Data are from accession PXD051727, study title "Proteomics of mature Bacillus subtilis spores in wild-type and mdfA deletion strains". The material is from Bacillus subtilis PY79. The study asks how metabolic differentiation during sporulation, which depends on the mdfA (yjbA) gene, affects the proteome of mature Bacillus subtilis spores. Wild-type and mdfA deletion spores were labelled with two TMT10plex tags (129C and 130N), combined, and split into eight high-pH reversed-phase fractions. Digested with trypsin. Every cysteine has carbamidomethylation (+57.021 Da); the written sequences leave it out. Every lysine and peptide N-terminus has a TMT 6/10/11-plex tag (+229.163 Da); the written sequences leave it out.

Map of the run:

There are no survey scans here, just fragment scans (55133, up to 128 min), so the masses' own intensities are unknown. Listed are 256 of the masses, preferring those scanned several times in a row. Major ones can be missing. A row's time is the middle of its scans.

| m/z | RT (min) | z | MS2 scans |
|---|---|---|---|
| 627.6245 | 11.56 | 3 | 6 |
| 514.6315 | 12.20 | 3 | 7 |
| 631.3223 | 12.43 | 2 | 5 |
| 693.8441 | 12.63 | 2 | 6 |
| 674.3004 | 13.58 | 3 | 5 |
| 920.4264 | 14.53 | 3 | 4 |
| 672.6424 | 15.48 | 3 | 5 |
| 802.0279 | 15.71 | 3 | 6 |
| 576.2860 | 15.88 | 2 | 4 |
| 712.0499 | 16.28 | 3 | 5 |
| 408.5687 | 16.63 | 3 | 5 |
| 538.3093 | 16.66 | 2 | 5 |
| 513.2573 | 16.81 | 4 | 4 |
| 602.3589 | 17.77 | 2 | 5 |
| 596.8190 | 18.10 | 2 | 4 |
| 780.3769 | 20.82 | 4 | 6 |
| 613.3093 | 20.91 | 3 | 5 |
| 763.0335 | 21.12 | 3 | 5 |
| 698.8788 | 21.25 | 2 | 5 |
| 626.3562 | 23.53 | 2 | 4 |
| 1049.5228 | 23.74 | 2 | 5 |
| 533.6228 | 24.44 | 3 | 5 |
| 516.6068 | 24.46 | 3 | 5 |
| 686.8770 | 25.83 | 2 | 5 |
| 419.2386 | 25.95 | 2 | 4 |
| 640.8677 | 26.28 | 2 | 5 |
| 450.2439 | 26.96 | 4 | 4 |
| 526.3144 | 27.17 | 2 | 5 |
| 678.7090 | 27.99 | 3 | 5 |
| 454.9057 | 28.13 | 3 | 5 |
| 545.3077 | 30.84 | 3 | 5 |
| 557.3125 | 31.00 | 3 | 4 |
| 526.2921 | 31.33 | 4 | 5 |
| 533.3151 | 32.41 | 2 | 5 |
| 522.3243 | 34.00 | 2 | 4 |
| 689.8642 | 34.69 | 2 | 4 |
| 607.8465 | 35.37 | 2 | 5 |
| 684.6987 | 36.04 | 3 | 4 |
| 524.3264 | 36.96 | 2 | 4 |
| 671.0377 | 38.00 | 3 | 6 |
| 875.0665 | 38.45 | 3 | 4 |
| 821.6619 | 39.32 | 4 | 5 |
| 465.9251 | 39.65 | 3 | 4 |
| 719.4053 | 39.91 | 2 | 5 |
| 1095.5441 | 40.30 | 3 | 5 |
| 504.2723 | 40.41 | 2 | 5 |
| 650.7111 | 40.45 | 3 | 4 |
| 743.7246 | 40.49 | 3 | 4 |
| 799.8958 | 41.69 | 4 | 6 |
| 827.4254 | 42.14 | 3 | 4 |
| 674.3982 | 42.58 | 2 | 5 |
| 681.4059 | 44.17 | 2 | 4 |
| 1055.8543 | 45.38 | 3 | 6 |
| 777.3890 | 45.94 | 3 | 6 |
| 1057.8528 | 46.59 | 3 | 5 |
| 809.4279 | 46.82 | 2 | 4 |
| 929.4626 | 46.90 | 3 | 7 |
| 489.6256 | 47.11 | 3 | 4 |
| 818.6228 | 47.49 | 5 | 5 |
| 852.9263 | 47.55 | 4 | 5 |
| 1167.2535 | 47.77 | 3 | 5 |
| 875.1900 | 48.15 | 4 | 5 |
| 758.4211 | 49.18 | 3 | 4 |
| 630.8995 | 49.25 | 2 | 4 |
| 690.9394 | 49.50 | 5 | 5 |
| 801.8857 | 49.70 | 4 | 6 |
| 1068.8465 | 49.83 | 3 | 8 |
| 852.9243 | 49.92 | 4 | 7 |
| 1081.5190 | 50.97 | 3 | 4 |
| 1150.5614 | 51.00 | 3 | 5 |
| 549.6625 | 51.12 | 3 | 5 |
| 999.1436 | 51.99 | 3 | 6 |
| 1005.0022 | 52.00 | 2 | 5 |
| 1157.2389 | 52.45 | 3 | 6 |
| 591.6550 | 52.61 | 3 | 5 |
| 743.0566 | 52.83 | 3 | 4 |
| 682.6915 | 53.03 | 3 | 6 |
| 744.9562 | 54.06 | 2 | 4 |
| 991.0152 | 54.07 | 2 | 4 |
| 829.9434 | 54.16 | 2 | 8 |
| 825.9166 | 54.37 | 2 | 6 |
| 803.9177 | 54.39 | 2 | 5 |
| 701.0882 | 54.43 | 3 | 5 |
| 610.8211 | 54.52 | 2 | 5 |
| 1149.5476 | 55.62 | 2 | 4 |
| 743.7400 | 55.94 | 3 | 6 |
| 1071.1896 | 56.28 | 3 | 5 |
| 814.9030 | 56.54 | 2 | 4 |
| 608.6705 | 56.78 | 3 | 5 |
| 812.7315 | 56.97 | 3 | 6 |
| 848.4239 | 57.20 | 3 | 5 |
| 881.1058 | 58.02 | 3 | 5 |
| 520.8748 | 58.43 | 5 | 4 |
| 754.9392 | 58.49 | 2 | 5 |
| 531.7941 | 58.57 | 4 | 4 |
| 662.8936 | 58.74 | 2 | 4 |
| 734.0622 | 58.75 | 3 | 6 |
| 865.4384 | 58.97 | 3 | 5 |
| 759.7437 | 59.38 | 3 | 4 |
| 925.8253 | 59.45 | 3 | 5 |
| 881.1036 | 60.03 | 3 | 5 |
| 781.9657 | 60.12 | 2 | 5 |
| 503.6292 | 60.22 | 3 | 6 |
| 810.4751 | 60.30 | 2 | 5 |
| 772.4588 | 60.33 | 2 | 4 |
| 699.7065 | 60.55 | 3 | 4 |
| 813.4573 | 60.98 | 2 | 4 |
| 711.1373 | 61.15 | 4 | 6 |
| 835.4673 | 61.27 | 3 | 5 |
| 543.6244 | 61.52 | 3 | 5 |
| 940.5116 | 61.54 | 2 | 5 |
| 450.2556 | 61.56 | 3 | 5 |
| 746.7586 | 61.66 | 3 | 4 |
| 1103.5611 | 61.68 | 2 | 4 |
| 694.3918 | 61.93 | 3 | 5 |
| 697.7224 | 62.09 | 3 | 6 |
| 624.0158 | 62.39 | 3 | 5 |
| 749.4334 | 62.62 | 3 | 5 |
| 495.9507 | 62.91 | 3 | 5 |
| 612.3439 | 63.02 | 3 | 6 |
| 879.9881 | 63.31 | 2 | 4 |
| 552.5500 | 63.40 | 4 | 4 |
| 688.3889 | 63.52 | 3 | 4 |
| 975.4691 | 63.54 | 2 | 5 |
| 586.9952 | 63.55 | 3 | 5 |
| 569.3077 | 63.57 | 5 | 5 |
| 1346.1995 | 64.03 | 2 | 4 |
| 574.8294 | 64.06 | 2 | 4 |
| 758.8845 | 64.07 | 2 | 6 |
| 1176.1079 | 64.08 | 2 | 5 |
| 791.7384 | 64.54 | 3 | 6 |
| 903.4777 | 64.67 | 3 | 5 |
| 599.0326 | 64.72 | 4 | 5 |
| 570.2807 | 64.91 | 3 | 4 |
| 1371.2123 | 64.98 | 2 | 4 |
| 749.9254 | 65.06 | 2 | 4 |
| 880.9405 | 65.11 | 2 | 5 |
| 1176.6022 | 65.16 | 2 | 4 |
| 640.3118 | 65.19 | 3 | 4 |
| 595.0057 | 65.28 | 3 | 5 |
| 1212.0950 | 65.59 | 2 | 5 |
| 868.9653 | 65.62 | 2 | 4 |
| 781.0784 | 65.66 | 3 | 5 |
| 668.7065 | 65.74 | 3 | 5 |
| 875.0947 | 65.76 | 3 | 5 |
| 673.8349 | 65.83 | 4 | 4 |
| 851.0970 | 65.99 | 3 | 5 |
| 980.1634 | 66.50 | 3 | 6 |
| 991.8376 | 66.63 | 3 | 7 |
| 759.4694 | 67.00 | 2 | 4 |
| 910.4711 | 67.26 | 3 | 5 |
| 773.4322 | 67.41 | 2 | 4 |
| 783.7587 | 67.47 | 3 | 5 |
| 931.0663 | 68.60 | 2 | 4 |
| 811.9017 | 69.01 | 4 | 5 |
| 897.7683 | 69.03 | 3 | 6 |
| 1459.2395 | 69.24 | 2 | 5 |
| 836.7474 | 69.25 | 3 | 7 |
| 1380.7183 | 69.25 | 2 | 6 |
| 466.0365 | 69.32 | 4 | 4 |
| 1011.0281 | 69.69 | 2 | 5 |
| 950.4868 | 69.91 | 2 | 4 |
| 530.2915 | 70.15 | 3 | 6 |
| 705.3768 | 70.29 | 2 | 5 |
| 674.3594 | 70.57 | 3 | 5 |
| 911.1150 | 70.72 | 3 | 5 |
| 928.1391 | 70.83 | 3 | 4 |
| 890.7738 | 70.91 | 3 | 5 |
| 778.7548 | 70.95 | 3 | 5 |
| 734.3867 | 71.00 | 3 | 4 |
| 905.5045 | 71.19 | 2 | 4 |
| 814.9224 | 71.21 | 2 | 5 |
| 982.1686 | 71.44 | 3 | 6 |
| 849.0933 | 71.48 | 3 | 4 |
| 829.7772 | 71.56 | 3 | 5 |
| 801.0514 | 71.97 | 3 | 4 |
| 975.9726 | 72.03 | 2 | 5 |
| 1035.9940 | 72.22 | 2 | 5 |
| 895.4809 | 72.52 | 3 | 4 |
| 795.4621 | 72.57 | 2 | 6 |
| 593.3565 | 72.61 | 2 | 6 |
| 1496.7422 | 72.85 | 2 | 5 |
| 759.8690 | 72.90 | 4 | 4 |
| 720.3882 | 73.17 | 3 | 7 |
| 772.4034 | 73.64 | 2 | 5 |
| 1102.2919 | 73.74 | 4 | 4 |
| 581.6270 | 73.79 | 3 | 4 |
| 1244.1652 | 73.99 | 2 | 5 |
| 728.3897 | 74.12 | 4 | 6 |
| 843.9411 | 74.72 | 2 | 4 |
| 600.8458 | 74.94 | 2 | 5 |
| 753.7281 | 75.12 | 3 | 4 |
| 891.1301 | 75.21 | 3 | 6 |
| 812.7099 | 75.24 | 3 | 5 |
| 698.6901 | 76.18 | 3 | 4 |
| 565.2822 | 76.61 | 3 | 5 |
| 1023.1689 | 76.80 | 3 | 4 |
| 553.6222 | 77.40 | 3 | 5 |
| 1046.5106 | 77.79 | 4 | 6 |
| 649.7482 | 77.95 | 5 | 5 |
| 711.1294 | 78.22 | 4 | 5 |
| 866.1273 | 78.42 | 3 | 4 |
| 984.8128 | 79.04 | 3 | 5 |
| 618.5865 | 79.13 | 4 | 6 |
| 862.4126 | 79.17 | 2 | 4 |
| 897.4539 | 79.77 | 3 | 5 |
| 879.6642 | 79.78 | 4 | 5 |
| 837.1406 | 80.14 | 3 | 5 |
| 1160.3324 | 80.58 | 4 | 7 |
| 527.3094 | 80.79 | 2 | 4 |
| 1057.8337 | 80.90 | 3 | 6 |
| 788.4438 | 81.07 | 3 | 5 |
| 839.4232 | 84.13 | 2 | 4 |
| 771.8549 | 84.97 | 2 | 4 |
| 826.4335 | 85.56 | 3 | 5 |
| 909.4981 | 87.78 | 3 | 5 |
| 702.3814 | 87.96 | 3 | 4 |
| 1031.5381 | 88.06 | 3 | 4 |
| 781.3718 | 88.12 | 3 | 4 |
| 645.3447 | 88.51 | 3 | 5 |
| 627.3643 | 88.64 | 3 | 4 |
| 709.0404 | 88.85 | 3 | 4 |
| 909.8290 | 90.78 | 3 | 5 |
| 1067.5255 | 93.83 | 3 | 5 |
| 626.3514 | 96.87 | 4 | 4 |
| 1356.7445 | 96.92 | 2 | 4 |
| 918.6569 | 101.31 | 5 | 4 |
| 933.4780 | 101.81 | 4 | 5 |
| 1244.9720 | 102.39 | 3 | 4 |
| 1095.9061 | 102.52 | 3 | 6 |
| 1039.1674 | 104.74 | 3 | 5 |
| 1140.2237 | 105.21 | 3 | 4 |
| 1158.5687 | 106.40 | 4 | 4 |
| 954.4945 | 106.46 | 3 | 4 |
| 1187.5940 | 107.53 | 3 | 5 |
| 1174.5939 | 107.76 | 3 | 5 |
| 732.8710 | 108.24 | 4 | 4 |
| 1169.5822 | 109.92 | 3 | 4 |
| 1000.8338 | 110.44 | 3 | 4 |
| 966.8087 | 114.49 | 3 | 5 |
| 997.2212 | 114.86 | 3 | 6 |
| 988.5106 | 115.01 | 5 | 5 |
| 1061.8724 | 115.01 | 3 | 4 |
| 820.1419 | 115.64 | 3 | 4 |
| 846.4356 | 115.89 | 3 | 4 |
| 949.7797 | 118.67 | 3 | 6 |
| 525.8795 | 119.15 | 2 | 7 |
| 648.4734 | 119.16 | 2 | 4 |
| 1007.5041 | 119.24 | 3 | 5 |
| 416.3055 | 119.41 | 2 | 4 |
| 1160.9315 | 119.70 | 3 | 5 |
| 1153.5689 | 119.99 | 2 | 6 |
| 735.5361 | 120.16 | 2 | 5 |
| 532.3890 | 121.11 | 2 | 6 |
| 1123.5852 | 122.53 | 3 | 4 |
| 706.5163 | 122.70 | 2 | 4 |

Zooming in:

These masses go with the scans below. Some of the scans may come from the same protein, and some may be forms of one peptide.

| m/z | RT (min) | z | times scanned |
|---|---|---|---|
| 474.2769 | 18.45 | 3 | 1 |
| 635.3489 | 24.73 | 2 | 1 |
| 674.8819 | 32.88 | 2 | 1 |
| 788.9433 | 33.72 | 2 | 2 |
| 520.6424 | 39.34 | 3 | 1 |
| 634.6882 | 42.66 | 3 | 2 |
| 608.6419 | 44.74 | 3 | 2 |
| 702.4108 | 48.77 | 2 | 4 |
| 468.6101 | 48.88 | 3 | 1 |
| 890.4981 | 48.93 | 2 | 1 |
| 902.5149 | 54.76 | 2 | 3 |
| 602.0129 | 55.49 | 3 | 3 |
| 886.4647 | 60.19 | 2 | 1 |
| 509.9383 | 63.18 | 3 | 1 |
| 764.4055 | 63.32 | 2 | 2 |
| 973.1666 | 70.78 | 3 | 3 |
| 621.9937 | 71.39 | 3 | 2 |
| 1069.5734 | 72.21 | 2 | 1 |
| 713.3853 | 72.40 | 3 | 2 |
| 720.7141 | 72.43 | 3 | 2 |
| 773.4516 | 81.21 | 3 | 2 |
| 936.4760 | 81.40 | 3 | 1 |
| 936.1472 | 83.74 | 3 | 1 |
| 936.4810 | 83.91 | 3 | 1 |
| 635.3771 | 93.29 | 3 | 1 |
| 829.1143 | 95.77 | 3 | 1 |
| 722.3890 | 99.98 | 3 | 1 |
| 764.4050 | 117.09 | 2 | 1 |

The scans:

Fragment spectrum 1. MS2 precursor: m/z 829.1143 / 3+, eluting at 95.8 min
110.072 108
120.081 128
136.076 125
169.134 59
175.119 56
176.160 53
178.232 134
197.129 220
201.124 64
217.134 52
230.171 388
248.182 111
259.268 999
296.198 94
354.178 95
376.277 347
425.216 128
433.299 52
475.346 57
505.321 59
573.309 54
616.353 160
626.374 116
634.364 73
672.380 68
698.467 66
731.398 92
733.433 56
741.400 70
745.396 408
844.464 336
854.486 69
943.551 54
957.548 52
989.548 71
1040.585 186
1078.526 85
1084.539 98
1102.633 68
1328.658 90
Annotation: 376.277 -> y1 | 626.374 -> y3 | 741.400 -> y4 | 854.486 -> y5 | 1084.539 -> y7 | 1328.658 -> y9 | 616.353 -> b4 | 745.396 -> b5 | 844.464 -> b6 | 957.548 -> b7 | 1040.585 -> b8-H2O | 120.081 -> F immonium | 136.076 -> Y immonium | 230.171 -> intact tag
Candidates: {"SIAN[Deamidated]EVITVPFN[Deamidated]DIDSYK": "likely, 80%", "SIAN[Deamidated]EVITVPFNDIDSYK with an M+1 precursor": "unlikely, 15%"}
The extra dalton could be deamidation or an isotope peak.
Protein: Glutamate-1-semialdehyde 2,1-aminomutase 2 (gsaB, P71084)

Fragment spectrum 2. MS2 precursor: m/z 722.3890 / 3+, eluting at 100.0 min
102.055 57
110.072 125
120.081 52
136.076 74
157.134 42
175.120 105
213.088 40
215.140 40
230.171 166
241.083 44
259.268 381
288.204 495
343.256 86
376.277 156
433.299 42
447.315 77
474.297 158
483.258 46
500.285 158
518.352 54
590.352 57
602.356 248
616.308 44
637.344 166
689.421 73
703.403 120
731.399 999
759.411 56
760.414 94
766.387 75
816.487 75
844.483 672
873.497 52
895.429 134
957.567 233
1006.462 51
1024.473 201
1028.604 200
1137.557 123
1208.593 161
Annotation: 175.120 -> y1 | 288.204 -> y2 | 500.285 -> y4 | 637.344 -> y5 | 766.387 -> y6 | 895.429 -> y7 | 1024.473 -> y8 | 1137.557 -> y9 | 1208.593 -> y10 | 343.256 -> b1 | 474.297 -> b2 | 602.356 -> b3 | 731.399 -> b4 | 844.483 -> b5 | 957.567 -> b6 | 1028.604 -> b7 | 483.258 -> y4-NH3 | 1006.462 -> y8-H2O | 703.403 -> a4 | 816.487 -> a5 | 213.088 -> int(PD) | 102.055 -> E immonium | 110.072 -> H immonium | 230.171 -> intact tag
Candidates: {"LMQELIAIEEEHPDLR": "confident, 99%"}
Protein: DNA ligase (ligA, O31498)

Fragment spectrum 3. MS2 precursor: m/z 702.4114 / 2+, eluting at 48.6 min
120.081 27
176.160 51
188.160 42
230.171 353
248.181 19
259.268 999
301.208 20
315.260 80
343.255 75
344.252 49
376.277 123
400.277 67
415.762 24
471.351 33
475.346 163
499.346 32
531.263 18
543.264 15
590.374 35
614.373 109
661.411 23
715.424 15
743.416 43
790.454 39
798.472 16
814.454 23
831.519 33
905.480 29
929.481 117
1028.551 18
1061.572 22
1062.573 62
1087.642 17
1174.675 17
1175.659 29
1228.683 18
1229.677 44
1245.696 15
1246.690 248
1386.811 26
Annotation: 376.277 -> y1 | 475.346 -> y2 | 590.374 -> y3 | 661.411 -> y4 | 790.454 -> y5 | 905.480 -> y6 | 1061.572 -> y8 | 343.255 -> b1 | 400.277 -> b2 | 499.346 -> b3 | 614.373 -> b4 | 743.416 -> b5 | 814.454 -> b6 | 929.481 -> b7 | 1028.551 -> b8 | 315.260 -> a1 | 471.351 -> a3 | 715.424 -> a5 | 230.171 -> intact tag
Candidates: {"LGVDEADVK": "confident, 99%"}
Protein: Acyl carrier protein (acpA, P80643)

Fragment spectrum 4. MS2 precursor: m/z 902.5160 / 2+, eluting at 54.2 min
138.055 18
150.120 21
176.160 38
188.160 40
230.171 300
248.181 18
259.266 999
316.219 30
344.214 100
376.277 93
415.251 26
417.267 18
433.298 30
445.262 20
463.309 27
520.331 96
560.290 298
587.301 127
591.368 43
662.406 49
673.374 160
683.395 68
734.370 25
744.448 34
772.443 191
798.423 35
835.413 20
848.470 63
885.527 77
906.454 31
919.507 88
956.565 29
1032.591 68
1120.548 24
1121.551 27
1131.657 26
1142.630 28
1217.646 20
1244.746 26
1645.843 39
Annotation: 376.277 -> y1 | 463.309 -> y2 | 520.331 -> y3 | 591.368 -> y4 | 662.406 -> y5 | 848.470 -> y7 | 919.507 -> y8 | 1032.591 -> y9 | 1131.657 -> y10 | 1244.746 -> y11 | 344.214 -> b1 | 445.262 -> b2 | 560.290 -> b3 | 673.374 -> b4 | 772.443 -> b5 | 885.527 -> b6 | 956.565 -> b7 | 1142.630 -> b9 | 316.219 -> a1 | 417.267 -> a2 | 744.448 -> a5 | 230.171 -> intact tag
Candidates: {"NTDLVIAGEAAGSK": "confident, 99%"}
Protein: DNA ligase (ligA, O31498)
Probably co-isolated: NAGDFTAVDYSGK, charge 2, m/z 901.97; its peaks: 415.251 -> b2 | 433.298 -> y2 | 587.301 -> b4 | 683.395 -> y4 | 734.370 -> b5 | 798.423 -> y5 | 835.413 -> b6 | 906.454 -> b7 | 1120.548 -> b9

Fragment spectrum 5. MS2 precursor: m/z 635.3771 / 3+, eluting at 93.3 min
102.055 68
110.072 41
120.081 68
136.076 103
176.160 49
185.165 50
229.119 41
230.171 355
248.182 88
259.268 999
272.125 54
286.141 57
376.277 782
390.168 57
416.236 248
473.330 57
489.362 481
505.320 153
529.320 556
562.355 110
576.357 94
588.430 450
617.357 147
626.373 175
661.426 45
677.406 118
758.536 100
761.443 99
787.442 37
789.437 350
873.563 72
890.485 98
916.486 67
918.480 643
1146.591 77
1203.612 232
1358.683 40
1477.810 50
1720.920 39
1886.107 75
Annotation: 376.277 -> y1 | 489.362 -> y2 | 588.430 -> y3 | 758.536 -> y5 | 873.563 -> y6 | 416.236 -> b2 | 529.320 -> b3 | 626.373 -> b4 | 789.437 -> b5 | 918.480 -> b6 | 1146.591 -> b8 | 1203.612 -> b9 | 761.443 -> a5 | 890.485 -> a6 | 229.119 -> int(DL) | 286.141 -> int(IDG) | 390.168 -> int(PYE) | 102.055 -> E immonium | 136.076 -> Y immonium | 230.171 -> intact tag
Candidates: {"ADLPYEIDGIVIK": "confident, 99%"}
Protein: DNA ligase (ligA, O31498)

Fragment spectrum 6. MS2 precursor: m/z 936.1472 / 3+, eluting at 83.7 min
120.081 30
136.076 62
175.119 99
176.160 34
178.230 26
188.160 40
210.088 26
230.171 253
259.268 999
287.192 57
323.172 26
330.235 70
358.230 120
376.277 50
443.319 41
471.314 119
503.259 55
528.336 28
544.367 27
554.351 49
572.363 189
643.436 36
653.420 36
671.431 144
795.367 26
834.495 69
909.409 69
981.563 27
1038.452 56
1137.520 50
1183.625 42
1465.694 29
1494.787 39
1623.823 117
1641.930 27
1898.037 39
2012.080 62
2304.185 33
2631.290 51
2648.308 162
Annotation: 175.119 -> y1 | 503.259 -> y4 | 795.367 -> y6 | 909.409 -> y7 | 1038.452 -> y8 | 1137.520 -> y9 | 1494.787 -> y10 | 1623.823 -> y11 | 287.192 -> b1 | 358.230 -> b2 | 471.314 -> b3 | 572.363 -> b4 | 671.431 -> b5 | 834.495 -> b6 | 981.563 -> b7 | 1183.625 -> b9 | 1898.037 -> b13 | 2012.080 -> b14 | 2304.185 -> b16 | 554.351 -> b4-H2O | 653.420 -> b5-H2O | 330.235 -> a2 | 443.319 -> a3 | 544.367 -> a4 | 643.436 -> a5 | 120.081 -> F immonium | 136.076 -> Y immonium | 230.171 -> intact tag
Candidates: {"GALTVYFSDEKVENYEQAER": "confident, 99%"}
Protein: Glutamate-1-semialdehyde 2,1-aminomutase 2 (gsaB, P71084)

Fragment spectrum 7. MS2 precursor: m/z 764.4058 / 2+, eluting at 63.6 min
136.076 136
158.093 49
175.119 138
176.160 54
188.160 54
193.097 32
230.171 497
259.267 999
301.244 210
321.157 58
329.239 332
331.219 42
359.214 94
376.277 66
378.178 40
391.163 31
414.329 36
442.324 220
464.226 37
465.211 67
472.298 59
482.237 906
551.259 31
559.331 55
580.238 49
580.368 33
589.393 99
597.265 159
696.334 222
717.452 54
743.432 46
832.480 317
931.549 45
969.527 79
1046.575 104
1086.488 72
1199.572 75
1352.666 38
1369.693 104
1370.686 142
Annotation: 175.119 -> y1 | 482.237 -> y4 | 597.265 -> y5 | 696.334 -> y6 | 1086.488 -> y9 | 1199.572 -> y10 | 329.239 -> b1 | 442.324 -> b2 | 589.393 -> b3 | 717.452 -> b4 | 832.480 -> b5 | 931.549 -> b6 | 1046.575 -> b7 | 158.093 -> y1-NH3 | 321.157 -> y2-NH3 | 378.178 -> y3-NH3 | 464.226 -> y4-H2O | 465.211 -> y4-NH3 | 580.238 -> y5-NH3 | 301.244 -> a1 | 414.329 -> a2 | 391.163 -> int(FQD) | 136.076 -> Y immonium | 230.171 -> intact tag
Candidates: {"VIFQDVN[Deamidated]SGYR": "confident, 99%"}
Protein: Large ribosomal subunit protein bL31B (rpmE2, O34967)

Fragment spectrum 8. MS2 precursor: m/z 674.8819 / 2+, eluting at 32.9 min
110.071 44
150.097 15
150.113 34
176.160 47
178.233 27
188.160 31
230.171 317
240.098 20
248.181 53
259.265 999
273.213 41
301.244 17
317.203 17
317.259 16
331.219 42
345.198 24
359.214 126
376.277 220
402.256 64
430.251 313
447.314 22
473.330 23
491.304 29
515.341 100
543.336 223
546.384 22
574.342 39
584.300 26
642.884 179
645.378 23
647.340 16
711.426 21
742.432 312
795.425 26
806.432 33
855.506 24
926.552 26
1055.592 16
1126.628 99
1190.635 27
Annotation: 376.277 -> y1 | 491.304 -> y2 | 806.432 -> y5 | 359.214 -> b1 | 430.251 -> b2 | 543.336 -> b3 | 711.426 -> b5 | 574.342 -> y3-CH4SO | 645.378 -> y4-CH4SO | 742.432 -> y5-CH4SO | 926.552 -> y7-CH4SO | 331.219 -> a1 | 402.256 -> a2 | 515.341 -> a3 | 642.884 -> precursor-CH4SO^2+ | 230.171 -> intact tag
Candidates: {"EAIPAM[Oxidation]DK": "confident, 99%"}
Protein: Glutamate-1-semialdehyde 2,1-aminomutase 2 (gsaB, P71084)

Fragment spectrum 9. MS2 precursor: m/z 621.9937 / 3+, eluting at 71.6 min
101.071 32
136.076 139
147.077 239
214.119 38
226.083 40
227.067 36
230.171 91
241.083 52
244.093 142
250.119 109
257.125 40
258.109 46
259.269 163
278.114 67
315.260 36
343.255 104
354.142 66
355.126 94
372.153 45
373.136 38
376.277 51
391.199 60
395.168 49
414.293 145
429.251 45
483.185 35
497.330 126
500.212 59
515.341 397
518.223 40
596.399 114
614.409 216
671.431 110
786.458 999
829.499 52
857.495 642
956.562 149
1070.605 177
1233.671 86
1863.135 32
Annotation: 147.077 -> y1 | 518.223 -> y4 | 343.255 -> b1 | 414.293 -> b2 | 515.341 -> b3 | 614.409 -> b4 | 671.431 -> b5 | 786.458 -> b6 | 857.495 -> b7 | 956.562 -> b8 | 1070.605 -> b9 | 1233.671 -> b10 | 257.125 -> y2-H2O | 258.109 -> y2-NH3 | 372.153 -> y3-H2O | 373.136 -> y3-NH3 | 500.212 -> y4-H2O | 497.330 -> b3-H2O | 596.399 -> b4-H2O | 315.260 -> a1 | 829.499 -> a7 | 214.119 -> int(VN) | 244.093 -> int(QN[Deamidated]) | 250.119 -> int(NY-CO) | 278.114 -> int(NY) | 391.199 -> int(NYI) | 101.071 -> Q immonium | 136.076 -> Y immonium | 230.171 -> intact tag
Candidates: {"IATVGDAVNYIQN[Deamidated]QQ": "probable, 85%", "IATVGDAVNYIQ[Deamidated]NQQ": "unlikely, 10%"}
The peaks do not settle the modification site.
Protein: Acyl carrier protein (acpA, P80643)

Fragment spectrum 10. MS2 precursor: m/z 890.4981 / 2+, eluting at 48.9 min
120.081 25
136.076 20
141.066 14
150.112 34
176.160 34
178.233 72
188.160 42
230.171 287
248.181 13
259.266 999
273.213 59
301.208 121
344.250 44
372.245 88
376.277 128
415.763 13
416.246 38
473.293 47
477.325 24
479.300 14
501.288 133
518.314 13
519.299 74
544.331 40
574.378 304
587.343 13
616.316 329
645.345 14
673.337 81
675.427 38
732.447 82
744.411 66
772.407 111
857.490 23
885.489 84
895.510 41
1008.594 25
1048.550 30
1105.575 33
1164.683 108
Annotation: 376.277 -> y1 | 477.325 -> y2 | 574.378 -> y3 | 675.427 -> y4 | 732.447 -> y5 | 895.510 -> y6 | 1008.594 -> y7 | 1164.683 -> y9 | 301.208 -> b1 | 372.245 -> b2 | 501.288 -> b3 | 616.316 -> b4 | 673.337 -> b5 | 772.407 -> b6 | 885.489 -> b7 | 1048.550 -> b8 | 1105.575 -> b9 | 273.213 -> a1 | 344.250 -> a2 | 473.293 -> a3 | 645.345 -> a5 | 744.411 -> a6 | 857.490 -> a7 | 136.076 -> Y immonium | 230.171 -> intact tag
Candidates: {"AAEN[Deamidated]GVLYGTPTK": "confident, 99%"}
Protein: Glutamate-1-semialdehyde 2,1-aminomutase 2 (gsaB, P71084)

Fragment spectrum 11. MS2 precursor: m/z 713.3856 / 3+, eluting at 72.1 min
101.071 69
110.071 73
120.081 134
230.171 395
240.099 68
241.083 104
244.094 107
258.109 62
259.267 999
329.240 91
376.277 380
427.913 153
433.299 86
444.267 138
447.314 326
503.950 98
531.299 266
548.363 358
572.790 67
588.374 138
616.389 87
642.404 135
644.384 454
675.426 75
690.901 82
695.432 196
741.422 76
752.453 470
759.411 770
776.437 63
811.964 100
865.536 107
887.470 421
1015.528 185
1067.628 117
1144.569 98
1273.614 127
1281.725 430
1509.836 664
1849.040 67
Annotation: 376.277 -> y1 | 447.314 -> y2 | 548.363 -> y3 | 695.432 -> y4 | 752.453 -> y5 | 865.536 -> y6 | 329.240 -> b1 | 444.267 -> b2 | 531.299 -> b3 | 644.384 -> b4 | 759.411 -> b5 | 887.470 -> b6 | 1015.528 -> b7 | 1144.569 -> b8 | 1273.614 -> b9 | 616.389 -> a4 | 240.099 -> int(QE-H2O) | 244.094 -> int(DQ) | 258.109 -> int(QE) | 101.071 -> Q immonium | 120.081 -> F immonium | 230.171 -> intact tag
Candidates: {"VDSLDQQEELGFTAK": "confident, 99%"}
Protein: DNA ligase (ligA, O31498)

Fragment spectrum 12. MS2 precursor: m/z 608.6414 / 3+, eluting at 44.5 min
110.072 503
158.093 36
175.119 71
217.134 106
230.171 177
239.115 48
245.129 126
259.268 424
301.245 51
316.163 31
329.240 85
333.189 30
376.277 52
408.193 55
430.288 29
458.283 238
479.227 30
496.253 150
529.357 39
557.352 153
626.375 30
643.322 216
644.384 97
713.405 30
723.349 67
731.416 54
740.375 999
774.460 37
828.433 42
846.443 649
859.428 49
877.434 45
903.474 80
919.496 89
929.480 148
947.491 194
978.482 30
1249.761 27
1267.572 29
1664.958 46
Annotation: 175.119 -> y1 | 333.189 -> y3 | 496.253 -> y4 | 643.322 -> y5 | 740.375 -> y6 | 877.434 -> y7 | 978.482 -> y8 | 1267.572 -> y11 | 329.240 -> b1 | 458.283 -> b2 | 557.352 -> b3 | 644.384 -> b4 | 731.416 -> b5 | 846.443 -> b6 | 947.491 -> b7 | 158.093 -> y1-NH3 | 316.163 -> y3-NH3 | 479.227 -> y4-NH3 | 723.349 -> y6-NH3 | 859.428 -> y7-H2O | 626.375 -> b4-H2O | 713.405 -> b5-H2O | 828.433 -> b6-H2O | 929.480 -> b7-H2O | 301.245 -> a1 | 430.288 -> a2 | 529.357 -> a3 | 919.496 -> a7 | 217.134 -> int(PF-CO) | 239.115 -> int(TH) | 245.129 -> int(PF) | 408.193 -> int(PFY) | 110.072 -> H immonium | 230.171 -> intact tag
Candidates: {"VEVSSDTHPFYTGR": "confident, 99%"}
Protein: Large ribosomal subunit protein bL31B (rpmE2, O34967)

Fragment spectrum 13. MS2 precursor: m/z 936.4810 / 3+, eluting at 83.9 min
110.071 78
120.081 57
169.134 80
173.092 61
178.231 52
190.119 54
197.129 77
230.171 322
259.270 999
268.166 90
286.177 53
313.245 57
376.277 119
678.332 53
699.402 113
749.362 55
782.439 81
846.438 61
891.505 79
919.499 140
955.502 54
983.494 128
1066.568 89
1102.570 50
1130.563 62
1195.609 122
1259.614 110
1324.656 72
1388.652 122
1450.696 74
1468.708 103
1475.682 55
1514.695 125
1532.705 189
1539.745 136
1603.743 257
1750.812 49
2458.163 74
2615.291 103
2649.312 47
Annotation: 2615.291 -> b19-NH3 | 120.081 -> F immonium | 230.171 -> intact tag
Candidates: {"GALTVYFSDEKVENYEQAER with an M+1 precursor": "possible, 55%", "VTM[Oxidation]PYNRESGYFQDRAAAEK": "unlikely, 15%"}
Protein: Glutamate-1-semialdehyde 2,1-aminomutase 2 (gsaB, P71084), if the peptide is right

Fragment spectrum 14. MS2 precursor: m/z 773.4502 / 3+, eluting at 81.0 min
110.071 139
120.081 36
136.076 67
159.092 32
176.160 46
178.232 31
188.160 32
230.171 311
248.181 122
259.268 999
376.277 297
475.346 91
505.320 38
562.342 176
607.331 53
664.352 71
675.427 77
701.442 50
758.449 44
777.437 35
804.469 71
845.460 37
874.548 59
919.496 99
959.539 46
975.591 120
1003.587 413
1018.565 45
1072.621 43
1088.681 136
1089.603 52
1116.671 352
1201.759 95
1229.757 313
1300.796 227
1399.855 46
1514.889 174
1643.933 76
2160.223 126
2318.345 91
Annotation: 376.277 -> y1 | 505.320 -> y2 | 562.342 -> y3 | 675.427 -> y4 | 804.469 -> y5 | 919.496 -> y6 | 1018.565 -> y7 | 1089.603 -> y8 | 874.548 -> b4 | 1003.587 -> b5 | 1116.671 -> b6 | 1229.757 -> b7 | 1300.796 -> b8 | 1399.855 -> b9 | 1514.889 -> b10 | 1643.933 -> b11 | 975.591 -> a5 | 1088.681 -> a6 | 1201.759 -> a7 | 2318.345 -> precursor | 230.171 -> intact tag
Candidates: {"ASKEELLAVDEIGEK": "confident, 99%"}
Protein: DNA ligase (ligA, O31498)

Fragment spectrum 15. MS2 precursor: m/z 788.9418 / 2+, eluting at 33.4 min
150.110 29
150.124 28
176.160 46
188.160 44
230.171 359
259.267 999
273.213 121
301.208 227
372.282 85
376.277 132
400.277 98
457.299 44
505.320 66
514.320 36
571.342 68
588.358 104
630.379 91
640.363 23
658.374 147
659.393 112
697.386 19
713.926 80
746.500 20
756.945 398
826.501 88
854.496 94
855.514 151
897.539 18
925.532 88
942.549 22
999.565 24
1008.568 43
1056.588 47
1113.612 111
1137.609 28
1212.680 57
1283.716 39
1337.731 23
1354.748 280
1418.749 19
Annotation: 376.277 -> y1 | 505.320 -> y2 | 301.208 -> b1 | 400.277 -> b2 | 457.299 -> b3 | 514.320 -> b4 | 571.342 -> b5 | 658.374 -> b6 | 854.496 -> b8 | 925.532 -> b9 | 588.358 -> y3-CH4SO | 659.393 -> y4-CH4SO | 855.514 -> y6-CH4SO | 942.549 -> y7-CH4SO | 999.565 -> y8-CH4SO | 1056.588 -> y9-CH4SO | 1113.612 -> y10-CH4SO | 1212.680 -> y11-CH4SO | 640.363 -> b6-H2O | 1008.568 -> b10-CH4SO | 1137.609 -> b11-CH4SO | 273.213 -> a1 | 372.282 -> a2 | 630.379 -> a6 | 826.501 -> a8 | 897.539 -> a9 | 756.945 -> precursor-CH4SO^2+ | 230.171 -> intact tag
Candidates: {"AVGGGSPVAM[Oxidation]EK": "confident, 99%"}
Protein: Glutamate-1-semialdehyde 2,1-aminomutase 2 (gsaB, P71084)

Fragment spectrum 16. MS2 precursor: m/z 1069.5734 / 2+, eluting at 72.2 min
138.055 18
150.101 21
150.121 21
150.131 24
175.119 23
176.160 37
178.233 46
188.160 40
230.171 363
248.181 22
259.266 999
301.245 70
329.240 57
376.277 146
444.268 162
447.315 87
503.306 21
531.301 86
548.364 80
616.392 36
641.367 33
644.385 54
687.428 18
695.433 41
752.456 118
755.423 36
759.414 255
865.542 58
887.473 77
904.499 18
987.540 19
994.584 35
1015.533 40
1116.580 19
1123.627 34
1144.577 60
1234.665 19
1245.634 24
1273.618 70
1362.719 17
The same neutral mass as scan 11, at another charge and at about the same time. The peaks in common include scan 11's b8, b9, y1, y2, y3, y4, y5 and y6.
Annotation: 376.277 -> y1 | 447.315 -> y2 | 548.364 -> y3 | 695.433 -> y4 | 752.456 -> y5 | 865.542 -> y6 | 994.584 -> y7 | 1123.627 -> y8 | 329.240 -> b1 | 444.268 -> b2 | 531.301 -> b3 | 644.385 -> b4 | 759.414 -> b5 | 887.473 -> b6 | 1015.533 -> b7 | 1144.577 -> b8 | 1273.618 -> b9 | 1234.665 -> y9-NH3 | 1362.719 -> y10-NH3 | 301.245 -> a1 | 503.306 -> a3 | 616.392 -> a4 | 987.540 -> a7 | 1116.580 -> a8 | 230.171 -> intact tag
Candidates: {"VDSLDQQEELGFTAK": "confident, 99%"}
Protein: DNA ligase (ligA, O31498)

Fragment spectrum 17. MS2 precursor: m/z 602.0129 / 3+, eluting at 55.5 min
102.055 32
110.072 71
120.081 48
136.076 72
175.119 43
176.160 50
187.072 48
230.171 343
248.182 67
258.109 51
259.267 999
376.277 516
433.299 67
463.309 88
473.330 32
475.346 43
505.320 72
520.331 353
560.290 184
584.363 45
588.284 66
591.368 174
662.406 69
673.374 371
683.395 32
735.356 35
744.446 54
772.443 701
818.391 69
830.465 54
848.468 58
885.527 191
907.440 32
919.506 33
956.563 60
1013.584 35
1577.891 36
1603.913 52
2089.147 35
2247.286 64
The same neutral mass as scan 4, in a different charge state. Recurring here: that scan's b7, y1, y2, y3, y4, y5, y7 and y8.
Annotation: 376.277 -> y1 | 463.309 -> y2 | 520.331 -> y3 | 591.368 -> y4 | 662.406 -> y5 | 848.468 -> y7 | 919.506 -> y8 | 560.290 -> b3 | 673.374 -> b4 | 772.443 -> b5 | 885.527 -> b6 | 956.563 -> b7 | 1013.584 -> b8 | 830.465 -> y7-H2O | 744.446 -> a5 | 187.072 -> int(GE) | 258.109 -> int(AGE) | 102.055 -> E immonium | 230.171 -> intact tag
Candidates: {"NTDLVIAGEAAGSK": "confident, 99%"}
Protein: DNA ligase (ligA, O31498)

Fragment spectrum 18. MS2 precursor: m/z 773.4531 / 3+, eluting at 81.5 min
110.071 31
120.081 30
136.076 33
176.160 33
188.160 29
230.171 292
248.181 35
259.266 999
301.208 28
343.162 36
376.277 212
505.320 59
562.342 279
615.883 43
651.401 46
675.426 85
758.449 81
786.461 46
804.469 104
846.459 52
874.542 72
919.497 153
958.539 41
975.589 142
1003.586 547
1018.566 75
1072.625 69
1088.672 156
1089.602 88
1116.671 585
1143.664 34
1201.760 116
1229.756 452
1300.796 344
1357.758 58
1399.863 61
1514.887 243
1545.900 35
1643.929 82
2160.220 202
Same precursor as scan 14. Recurring here: scan 14's y1, y2, y3, y4, y5, y6, y7 and y8.
Annotation: 376.277 -> y1 | 505.320 -> y2 | 562.342 -> y3 | 675.426 -> y4 | 804.469 -> y5 | 919.497 -> y6 | 1018.566 -> y7 | 1089.602 -> y8 | 301.208 -> b1 | 874.542 -> b4 | 1003.586 -> b5 | 1116.671 -> b6 | 1229.756 -> b7 | 1300.796 -> b8 | 1399.863 -> b9 | 1514.887 -> b10 | 1643.929 -> b11 | 786.461 -> y5-H2O | 975.589 -> a5 | 1088.672 -> a6 | 1201.760 -> a7 | 230.171 -> intact tag
Candidates: {"ASKEELLAVDEIGEK": "confident, 99%"}
Protein: DNA ligase (ligA, O31498)

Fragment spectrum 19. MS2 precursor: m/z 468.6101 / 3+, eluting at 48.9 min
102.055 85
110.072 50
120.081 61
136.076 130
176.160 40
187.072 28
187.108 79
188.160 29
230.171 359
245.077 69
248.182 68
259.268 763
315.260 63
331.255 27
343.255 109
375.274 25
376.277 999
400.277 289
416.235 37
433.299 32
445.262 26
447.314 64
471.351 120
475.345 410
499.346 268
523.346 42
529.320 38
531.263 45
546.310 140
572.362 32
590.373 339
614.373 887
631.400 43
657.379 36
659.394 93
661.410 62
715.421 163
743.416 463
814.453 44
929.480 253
The same neutral mass as scan 3, in a different charge state and at about the same time. Recurring here: scan 3's b4, b5, b6, b7, y1, y2, y3 and y4.
Annotation: 376.277 -> y1 | 475.345 -> y2 | 590.373 -> y3 | 661.410 -> y4 | 343.255 -> b1 | 400.277 -> b2 | 499.346 -> b3 | 614.373 -> b4 | 743.416 -> b5 | 814.453 -> b6 | 929.480 -> b7 | 572.362 -> y3-H2O | 315.260 -> a1 | 471.351 -> a3 | 715.421 -> a5 | 187.072 -> int(AD) | 245.077 -> int(DE) | 102.055 -> E immonium | 230.171 -> intact tag
Candidates: {"LGVDEADVK": "confident, 99%"}
Protein: Acyl carrier protein (acpA, P80643)

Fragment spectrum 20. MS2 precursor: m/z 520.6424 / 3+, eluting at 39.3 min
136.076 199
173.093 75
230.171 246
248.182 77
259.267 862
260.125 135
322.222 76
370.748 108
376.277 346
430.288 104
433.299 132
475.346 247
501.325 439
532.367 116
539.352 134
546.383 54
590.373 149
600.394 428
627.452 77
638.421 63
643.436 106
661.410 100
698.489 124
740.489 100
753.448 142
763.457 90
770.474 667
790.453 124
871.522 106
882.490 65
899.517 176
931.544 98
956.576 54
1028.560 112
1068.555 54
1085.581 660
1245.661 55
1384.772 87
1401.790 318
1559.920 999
Relative to scan 19, the neutral mass is about 156.10 Da heavier. Recurring here: scan 19's y1, y2, y3 and y4. Moved by the same mass: scan 19's b4 to 770.474 (b5 here), b5 to 899.517 (b6 here), b7 to 1085.581 (b8 here).
Annotation: 376.277 -> y1 | 475.346 -> y2 | 590.373 -> y3 | 661.410 -> y4 | 790.453 -> y5 | 770.474 -> b5 | 899.517 -> b6 | 1085.581 -> b8 | 539.352 -> b3-NH3 | 638.421 -> b4-NH3 | 753.448 -> b5-NH3 | 882.490 -> b6-NH3 | 1068.555 -> b8-NH3 | 871.522 -> a6 | 1559.920 -> precursor | 230.171 -> intact tag
Candidates: {"RLGVDEADVK": "confident, 99%"}
Protein: Acyl carrier protein (acpA, P80643)

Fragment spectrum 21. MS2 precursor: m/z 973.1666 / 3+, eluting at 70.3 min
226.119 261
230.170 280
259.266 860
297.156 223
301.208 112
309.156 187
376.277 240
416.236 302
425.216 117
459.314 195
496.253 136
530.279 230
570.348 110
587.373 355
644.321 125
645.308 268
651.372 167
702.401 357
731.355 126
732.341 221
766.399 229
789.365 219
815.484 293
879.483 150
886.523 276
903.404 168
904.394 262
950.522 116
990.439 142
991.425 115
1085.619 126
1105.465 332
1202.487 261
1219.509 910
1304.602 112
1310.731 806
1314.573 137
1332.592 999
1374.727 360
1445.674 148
Annotation: none
Candidates: no confident match

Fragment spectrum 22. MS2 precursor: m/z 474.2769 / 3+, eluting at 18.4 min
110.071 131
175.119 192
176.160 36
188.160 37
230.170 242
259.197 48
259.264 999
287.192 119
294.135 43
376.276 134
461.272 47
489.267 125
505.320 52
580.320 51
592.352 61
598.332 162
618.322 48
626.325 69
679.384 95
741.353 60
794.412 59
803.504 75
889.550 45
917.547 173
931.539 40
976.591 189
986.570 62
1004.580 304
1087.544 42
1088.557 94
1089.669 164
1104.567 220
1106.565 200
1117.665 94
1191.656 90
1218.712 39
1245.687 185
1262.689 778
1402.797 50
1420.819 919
Annotation: 175.119 -> y1 | 618.322 -> y5 | 803.504 -> b3 | 917.547 -> b4 | 1004.580 -> b5 | 1117.665 -> b6 | 986.570 -> b5-H2O | 889.550 -> a4 | 976.591 -> a5 | 1089.669 -> a6 | 1420.819 -> precursor | 230.170 -> intact tag
Candidates: {"SKENSLER": "probable, 90%"}
Protein: DNA ligase (ligA, O31498)

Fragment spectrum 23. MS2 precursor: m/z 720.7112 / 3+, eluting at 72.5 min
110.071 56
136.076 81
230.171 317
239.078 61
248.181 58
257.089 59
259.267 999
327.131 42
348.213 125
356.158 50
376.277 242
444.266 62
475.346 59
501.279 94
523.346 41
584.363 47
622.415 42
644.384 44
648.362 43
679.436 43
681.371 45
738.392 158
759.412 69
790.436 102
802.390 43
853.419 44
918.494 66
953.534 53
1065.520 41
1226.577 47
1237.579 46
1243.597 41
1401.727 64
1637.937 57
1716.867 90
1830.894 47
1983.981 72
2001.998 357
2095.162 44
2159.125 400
Annotation: 376.277 -> y1 | 1401.727 -> y10 | 1716.867 -> y13 | 444.266 -> b2 | 644.384 -> b4 | 759.412 -> b5 | 230.171 -> intact tag
Candidates: {"VDSLDQQEELGFTAK + a sodium ion in place of a proton (+21.982 Da) (site open)": "possible, 40%"}
Protein: DNA ligase (ligA, O31498), if the peptide is right

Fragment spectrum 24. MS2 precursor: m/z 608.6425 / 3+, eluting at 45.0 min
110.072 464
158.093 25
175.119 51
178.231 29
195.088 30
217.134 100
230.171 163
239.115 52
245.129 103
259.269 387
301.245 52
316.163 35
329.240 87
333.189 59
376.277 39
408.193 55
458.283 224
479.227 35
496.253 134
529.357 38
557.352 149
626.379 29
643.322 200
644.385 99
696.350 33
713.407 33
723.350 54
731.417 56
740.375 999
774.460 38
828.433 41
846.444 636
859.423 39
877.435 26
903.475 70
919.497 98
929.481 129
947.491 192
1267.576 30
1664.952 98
The same precursor as scan 12. The peaks in common include that scan's b7, y1, y3, y4, y5, y6, y7 and y11.
Annotation: 175.119 -> y1 | 333.189 -> y3 | 496.253 -> y4 | 643.322 -> y5 | 740.375 -> y6 | 877.435 -> y7 | 1267.576 -> y11 | 329.240 -> b1 | 458.283 -> b2 | 557.352 -> b3 | 644.385 -> b4 | 731.417 -> b5 | 846.444 -> b6 | 947.491 -> b7 | 158.093 -> y1-NH3 | 316.163 -> y3-NH3 | 479.227 -> y4-NH3 | 723.350 -> y6-NH3 | 859.423 -> y7-H2O | 626.379 -> b4-H2O | 713.407 -> b5-H2O | 828.433 -> b6-H2O | 929.481 -> b7-H2O | 301.245 -> a1 | 529.357 -> a3 | 919.497 -> a7 | 217.134 -> int(PF-CO) | 239.115 -> int(TH) | 245.129 -> int(PF) | 408.193 -> int(PFY) | 110.072 -> H immonium | 230.171 -> intact tag
Candidates: {"VEVSSDTHPFYTGR": "confident, 99%"}
Protein: Large ribosomal subunit protein bL31B (rpmE2, O34967)

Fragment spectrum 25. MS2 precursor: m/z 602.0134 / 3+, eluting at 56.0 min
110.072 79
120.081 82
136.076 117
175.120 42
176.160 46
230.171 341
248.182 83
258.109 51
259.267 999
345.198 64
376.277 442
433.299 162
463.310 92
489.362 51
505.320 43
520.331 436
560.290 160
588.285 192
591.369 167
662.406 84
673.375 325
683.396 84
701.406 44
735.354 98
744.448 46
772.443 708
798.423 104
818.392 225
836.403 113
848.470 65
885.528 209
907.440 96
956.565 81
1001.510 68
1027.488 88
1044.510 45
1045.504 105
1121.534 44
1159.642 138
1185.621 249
Same neutral mass as scan 4, in a different charge state, but 2 min later. Shared peaks include scan 4's b6, b7, y1, y2, y3, y4, y5 and y7.
Annotation: 376.277 -> y1 | 463.310 -> y2 | 520.331 -> y3 | 591.369 -> y4 | 662.406 -> y5 | 848.470 -> y7 | 560.290 -> b3 | 673.375 -> b4 | 772.443 -> b5 | 885.528 -> b6 | 956.565 -> b7 | 744.448 -> a5 | 258.109 -> int(AGE) | 230.171 -> intact tag
Candidates: {"NTDLVIAGEAAGSK": "confident, 99%"}
Protein: DNA ligase (ligA, O31498)

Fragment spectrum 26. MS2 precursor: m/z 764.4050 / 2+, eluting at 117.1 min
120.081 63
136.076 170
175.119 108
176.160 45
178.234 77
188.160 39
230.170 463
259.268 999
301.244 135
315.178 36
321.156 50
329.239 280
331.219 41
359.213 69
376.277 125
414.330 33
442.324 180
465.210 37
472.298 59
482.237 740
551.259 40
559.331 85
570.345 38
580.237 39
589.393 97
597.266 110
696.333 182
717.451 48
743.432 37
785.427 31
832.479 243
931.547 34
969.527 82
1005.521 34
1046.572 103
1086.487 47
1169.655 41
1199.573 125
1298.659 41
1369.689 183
Same precursor as scan 7, but 54 min later. Shared peaks include scan 7's b6, b7, y1, y4, y5, y6, y9 and y10.
Annotation: 175.119 -> y1 | 482.237 -> y4 | 597.266 -> y5 | 696.333 -> y6 | 1086.487 -> y9 | 1199.573 -> y10 | 329.239 -> b1 | 442.324 -> b2 | 589.393 -> b3 | 717.451 -> b4 | 832.479 -> b5 | 931.547 -> b6 | 1046.572 -> b7 | 321.156 -> y2-NH3 | 465.210 -> y4-NH3 | 580.237 -> y5-NH3 | 301.244 -> a1 | 414.330 -> a2 | 120.081 -> F immonium | 136.076 -> Y immonium | 230.170 -> intact tag
Candidates: {"VIFQDVN[Deamidated]SGYR": "confident, 99%"}
Protein: Large ribosomal subunit protein bL31B (rpmE2, O34967)

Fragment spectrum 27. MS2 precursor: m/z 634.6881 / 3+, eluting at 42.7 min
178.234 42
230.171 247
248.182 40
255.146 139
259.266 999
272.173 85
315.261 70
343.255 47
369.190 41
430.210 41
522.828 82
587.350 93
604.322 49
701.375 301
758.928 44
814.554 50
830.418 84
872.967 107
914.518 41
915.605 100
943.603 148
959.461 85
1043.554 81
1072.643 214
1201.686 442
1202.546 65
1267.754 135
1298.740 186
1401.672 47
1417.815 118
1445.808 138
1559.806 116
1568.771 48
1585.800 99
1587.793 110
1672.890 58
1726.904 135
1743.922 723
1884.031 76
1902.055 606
Annotation: 272.173 -> y2 | 604.322 -> y5 | 701.375 -> y6 | 830.418 -> y7 | 959.461 -> y8 | 1202.546 -> y10 | 1559.806 -> y11 | 343.255 -> b1 | 814.554 -> b3 | 943.603 -> b4 | 1072.643 -> b5 | 1201.686 -> b6 | 1298.740 -> b7 | 1445.808 -> b8 | 758.928 -> b9^2+ | 255.146 -> y2-NH3 | 369.190 -> y3-NH3 | 315.261 -> a1 | 915.605 -> a4 | 1417.815 -> a8 | 1902.055 -> precursor | 430.210 -> int(PFAN) | 230.171 -> intact tag
Candidates: {"IKNEEEPFANPR": "confident, 99%"}
Protein: DNA ligase (ligA, O31498)

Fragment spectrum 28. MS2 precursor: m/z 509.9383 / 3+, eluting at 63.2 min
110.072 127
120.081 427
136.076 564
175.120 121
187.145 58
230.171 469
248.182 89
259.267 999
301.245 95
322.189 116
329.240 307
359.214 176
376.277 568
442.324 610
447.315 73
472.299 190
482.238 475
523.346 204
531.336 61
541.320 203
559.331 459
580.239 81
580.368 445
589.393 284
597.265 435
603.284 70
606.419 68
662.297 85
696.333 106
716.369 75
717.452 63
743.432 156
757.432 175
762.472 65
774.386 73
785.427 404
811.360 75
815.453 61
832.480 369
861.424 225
The same neutral mass as scan 26, at another charge, but 54 min earlier. The peaks in common include scan 26's b2, b3, b4, b5, y1, y4, y5 and y6.
Annotation: 175.120 -> y1 | 482.238 -> y4 | 597.265 -> y5 | 696.333 -> y6 | 811.360 -> y7 | 329.240 -> b1 | 442.324 -> b2 | 589.393 -> b3 | 717.452 -> b4 | 832.480 -> b5 | 580.239 -> y5-NH3 | 815.453 -> b5-NH3 | 301.245 -> a1 | 120.081 -> F immonium | 136.076 -> Y immonium | 230.171 -> intact tag
Candidates: {"VIFQDVN[Deamidated]SGYR": "confident, 99%"}
Protein: Large ribosomal subunit protein bL31B (rpmE2, O34967)

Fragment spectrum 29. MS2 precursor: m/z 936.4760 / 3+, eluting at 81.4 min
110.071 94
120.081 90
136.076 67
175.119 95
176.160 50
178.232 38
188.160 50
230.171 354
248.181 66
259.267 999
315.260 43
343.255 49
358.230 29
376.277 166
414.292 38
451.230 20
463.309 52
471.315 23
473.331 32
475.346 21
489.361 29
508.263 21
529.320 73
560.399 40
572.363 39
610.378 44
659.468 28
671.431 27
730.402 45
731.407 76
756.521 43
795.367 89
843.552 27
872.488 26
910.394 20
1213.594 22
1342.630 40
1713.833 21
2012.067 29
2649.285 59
Against scan 6, the neutral mass is about 0.99 Da heavier. The peaks in common include that scan's b2, b3, b4, b5, y1 and y6. Shifted by that mass: that scan's y7 to 910.394.
Annotation: 175.119 -> y1 | 795.367 -> y6 | 910.394 -> y7 | 358.230 -> b2 | 471.315 -> b3 | 572.363 -> b4 | 671.431 -> b5 | 120.081 -> F immonium | 136.076 -> Y immonium | 230.171 -> intact tag
Candidates: {"GALTVYFSDEKVEN[Deamidated]YEQAER": "likely, 75%"}
Protein: Glutamate-1-semialdehyde 2,1-aminomutase 2 (gsaB, P71084), if the peptide is right

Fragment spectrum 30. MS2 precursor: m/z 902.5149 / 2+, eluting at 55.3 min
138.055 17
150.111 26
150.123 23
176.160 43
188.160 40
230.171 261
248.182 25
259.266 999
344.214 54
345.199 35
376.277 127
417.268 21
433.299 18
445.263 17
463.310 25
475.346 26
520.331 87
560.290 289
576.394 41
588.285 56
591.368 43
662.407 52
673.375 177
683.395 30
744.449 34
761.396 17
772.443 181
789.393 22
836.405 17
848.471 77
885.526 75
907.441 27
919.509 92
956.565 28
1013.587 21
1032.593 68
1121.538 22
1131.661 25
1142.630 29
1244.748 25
The same neutral mass as scan 17, at another charge and at about the same time. Shared peaks include scan 17's b8, y1, y2, y3, y4, y5, y7 and y8.
Annotation: 376.277 -> y1 | 463.310 -> y2 | 520.331 -> y3 | 591.368 -> y4 | 662.407 -> y5 | 848.471 -> y7 | 919.509 -> y8 | 1032.593 -> y9 | 1131.661 -> y10 | 1244.748 -> y11 | 344.214 -> b1 | 445.263 -> b2 | 560.290 -> b3 | 673.375 -> b4 | 772.443 -> b5 | 885.526 -> b6 | 956.565 -> b7 | 1013.587 -> b8 | 1142.630 -> b9 | 417.268 -> a2 | 744.449 -> a5 | 230.171 -> intact tag
Candidates: {"NTDLVIAGEAAGSK": "confident, 99%"}
Protein: DNA ligase (ligA, O31498)

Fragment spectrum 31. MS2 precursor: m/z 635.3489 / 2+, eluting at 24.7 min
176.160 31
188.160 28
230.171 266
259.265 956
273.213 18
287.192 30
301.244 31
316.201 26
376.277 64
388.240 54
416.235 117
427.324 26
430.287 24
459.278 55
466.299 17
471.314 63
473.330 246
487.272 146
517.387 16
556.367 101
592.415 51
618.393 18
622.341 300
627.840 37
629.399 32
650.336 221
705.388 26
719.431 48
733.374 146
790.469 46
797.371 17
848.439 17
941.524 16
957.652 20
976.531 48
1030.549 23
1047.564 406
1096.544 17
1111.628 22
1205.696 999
Annotation: 376.277 -> y1 | 473.330 -> y2 | 287.192 -> b1 | 416.235 -> b2 | 487.272 -> b3 | 650.336 -> b4 | 797.371 -> b5 | 556.367 -> y3-CH4SO | 719.431 -> y4-CH4SO | 790.469 -> y5-CH4SO | 733.374 -> b5-CH4SO | 388.240 -> a2 | 459.278 -> a3 | 622.341 -> a4 | 230.171 -> intact tag
Candidates: {"GEAYM[Oxidation]PK": "confident, 99%"}
Protein: DNA ligase (ligA, O31498)

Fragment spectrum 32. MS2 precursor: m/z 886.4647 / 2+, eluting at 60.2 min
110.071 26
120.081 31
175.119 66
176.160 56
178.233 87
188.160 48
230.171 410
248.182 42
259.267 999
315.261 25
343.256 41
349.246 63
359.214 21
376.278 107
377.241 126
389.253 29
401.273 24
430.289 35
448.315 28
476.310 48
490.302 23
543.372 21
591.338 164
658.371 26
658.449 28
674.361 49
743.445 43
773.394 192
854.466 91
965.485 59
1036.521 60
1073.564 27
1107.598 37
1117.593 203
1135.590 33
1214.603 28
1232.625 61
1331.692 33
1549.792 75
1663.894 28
Annotation: 175.119 -> y1 | 389.253 -> y3 | 490.302 -> y4 | 377.241 -> b1 | 476.310 -> b2 | 591.338 -> b3 | 965.485 -> b7 | 1036.521 -> b8 | 1135.590 -> b9 | 743.445 -> y7-CH4SO | 1117.593 -> y11-CH4SO | 1232.625 -> y12-CH4SO | 1331.692 -> y13-CH4SO | 349.246 -> a1 | 448.315 -> a2 | 1107.598 -> a9 | 854.466 -> precursor-CH4SO^2+ | 120.081 -> F immonium | 230.171 -> intact tag
Candidates: {"FVN[Deamidated]SGTEAVM[Oxidation]TTIR": "confident, 99%"}
Protein: Glutamate-1-semialdehyde 2,1-aminomutase 2 (gsaB, P71084)

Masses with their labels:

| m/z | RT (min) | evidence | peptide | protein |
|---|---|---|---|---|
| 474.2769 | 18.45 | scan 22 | SKENSLER | ligA |
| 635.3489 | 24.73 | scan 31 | GEAYM[Oxidation]PK | ligA |
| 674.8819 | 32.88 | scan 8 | EAIPAM[Oxidation]DK | gsaB |
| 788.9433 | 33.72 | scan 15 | AVGGGSPVAM[Oxidation]EK | gsaB |
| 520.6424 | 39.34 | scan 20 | RLGVDEADVK | acpA |
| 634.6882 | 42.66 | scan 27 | IKNEEEPFANPR | ligA |
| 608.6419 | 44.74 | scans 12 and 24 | VEVSSDTHPFYTGR | rpmE2 |
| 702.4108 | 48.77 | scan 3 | LGVDEADVK | acpA |
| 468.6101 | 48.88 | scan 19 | LGVDEADVK | acpA |
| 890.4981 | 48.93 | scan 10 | AAEN[Deamidated]GVLYGTPTK | gsaB |
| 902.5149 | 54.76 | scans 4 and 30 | NTDLVIAGEAAGSK | ligA |
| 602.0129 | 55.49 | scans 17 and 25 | NTDLVIAGEAAGSK | ligA |
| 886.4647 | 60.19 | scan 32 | FVN[Deamidated]SGTEAVM[Oxidation]TTIR | gsaB |
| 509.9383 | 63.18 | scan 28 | VIFQDVN[Deamidated]SGYR | rpmE2 |
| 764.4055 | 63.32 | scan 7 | VIFQDVN[Deamidated]SGYR | rpmE2 |
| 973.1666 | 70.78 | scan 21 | no label | - |
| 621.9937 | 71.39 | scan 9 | IATVGDAVNYIQN[Deamidated]QQ (site uncertain) | acpA |
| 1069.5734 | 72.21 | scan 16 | VDSLDQQEELGFTAK | ligA |
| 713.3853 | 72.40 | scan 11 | VDSLDQQEELGFTAK | ligA |
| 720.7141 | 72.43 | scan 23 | VDSLDQQEELGFTAK, carrying a sodium ion in place of a proton (+21.982 Da) at an undetermined site (only a guess) | ligA, if the peptide is right |
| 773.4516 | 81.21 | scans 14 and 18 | ASKEELLAVDEIGEK | ligA |
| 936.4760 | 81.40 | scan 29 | GALTVYFSDEKVEN[Deamidated]YEQAER (uncertain) | gsaB, if the peptide is right |
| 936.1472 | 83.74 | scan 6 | GALTVYFSDEKVENYEQAER | gsaB |
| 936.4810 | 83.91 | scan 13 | GALTVYFSDEKVENYEQAER with an M+1 precursor (uncertain) | gsaB, if the peptide is right |
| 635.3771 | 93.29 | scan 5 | ADLPYEIDGIVIK | ligA |
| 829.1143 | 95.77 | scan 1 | SIAN[Deamidated]EVITVPFN[Deamidated]DIDSYK (uncertain) | gsaB |
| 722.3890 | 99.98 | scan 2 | LMQELIAIEEEHPDLR | ligA |
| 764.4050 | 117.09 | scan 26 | VIFQDVN[Deamidated]SGYR | rpmE2 |

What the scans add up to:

- Scans 1, 6, 8, 10, 15 and 32: 6 peptides of Glutamate-1-semialdehyde 2,1-aminomutase 2 (gsaB, P71084). These scans cover residues 29-40, 80-92, 103-110, 113-126, 173-190 and 355-374 of its 429 residues. Scans 13 and 29 may belong here too.
- Scans 2, 4, 5, 11, 14, 16, 17, 18, 22, 25, 27, 30 and 31: 8 peptides of DNA ligase (ligA, O31498). These scans cover residues 40-55, 169-175, 186-197, 274-301, 498-505, 536-550 and 632-645 of its 668 residues. Scan 23 may belong here too.
- Scans 3, 9, 19 and 20: 3 peptides of Acyl carrier protein (acpA, P80643). These scans cover residues 15-24 and 63-77 of its 77 residues.
- Scans 7, 12, 24, 26 and 28: 2 peptides of Large ribosomal subunit protein bL31B (rpmE2, O34967). These scans cover residues 12-22 and 48-61 of its 82 residues.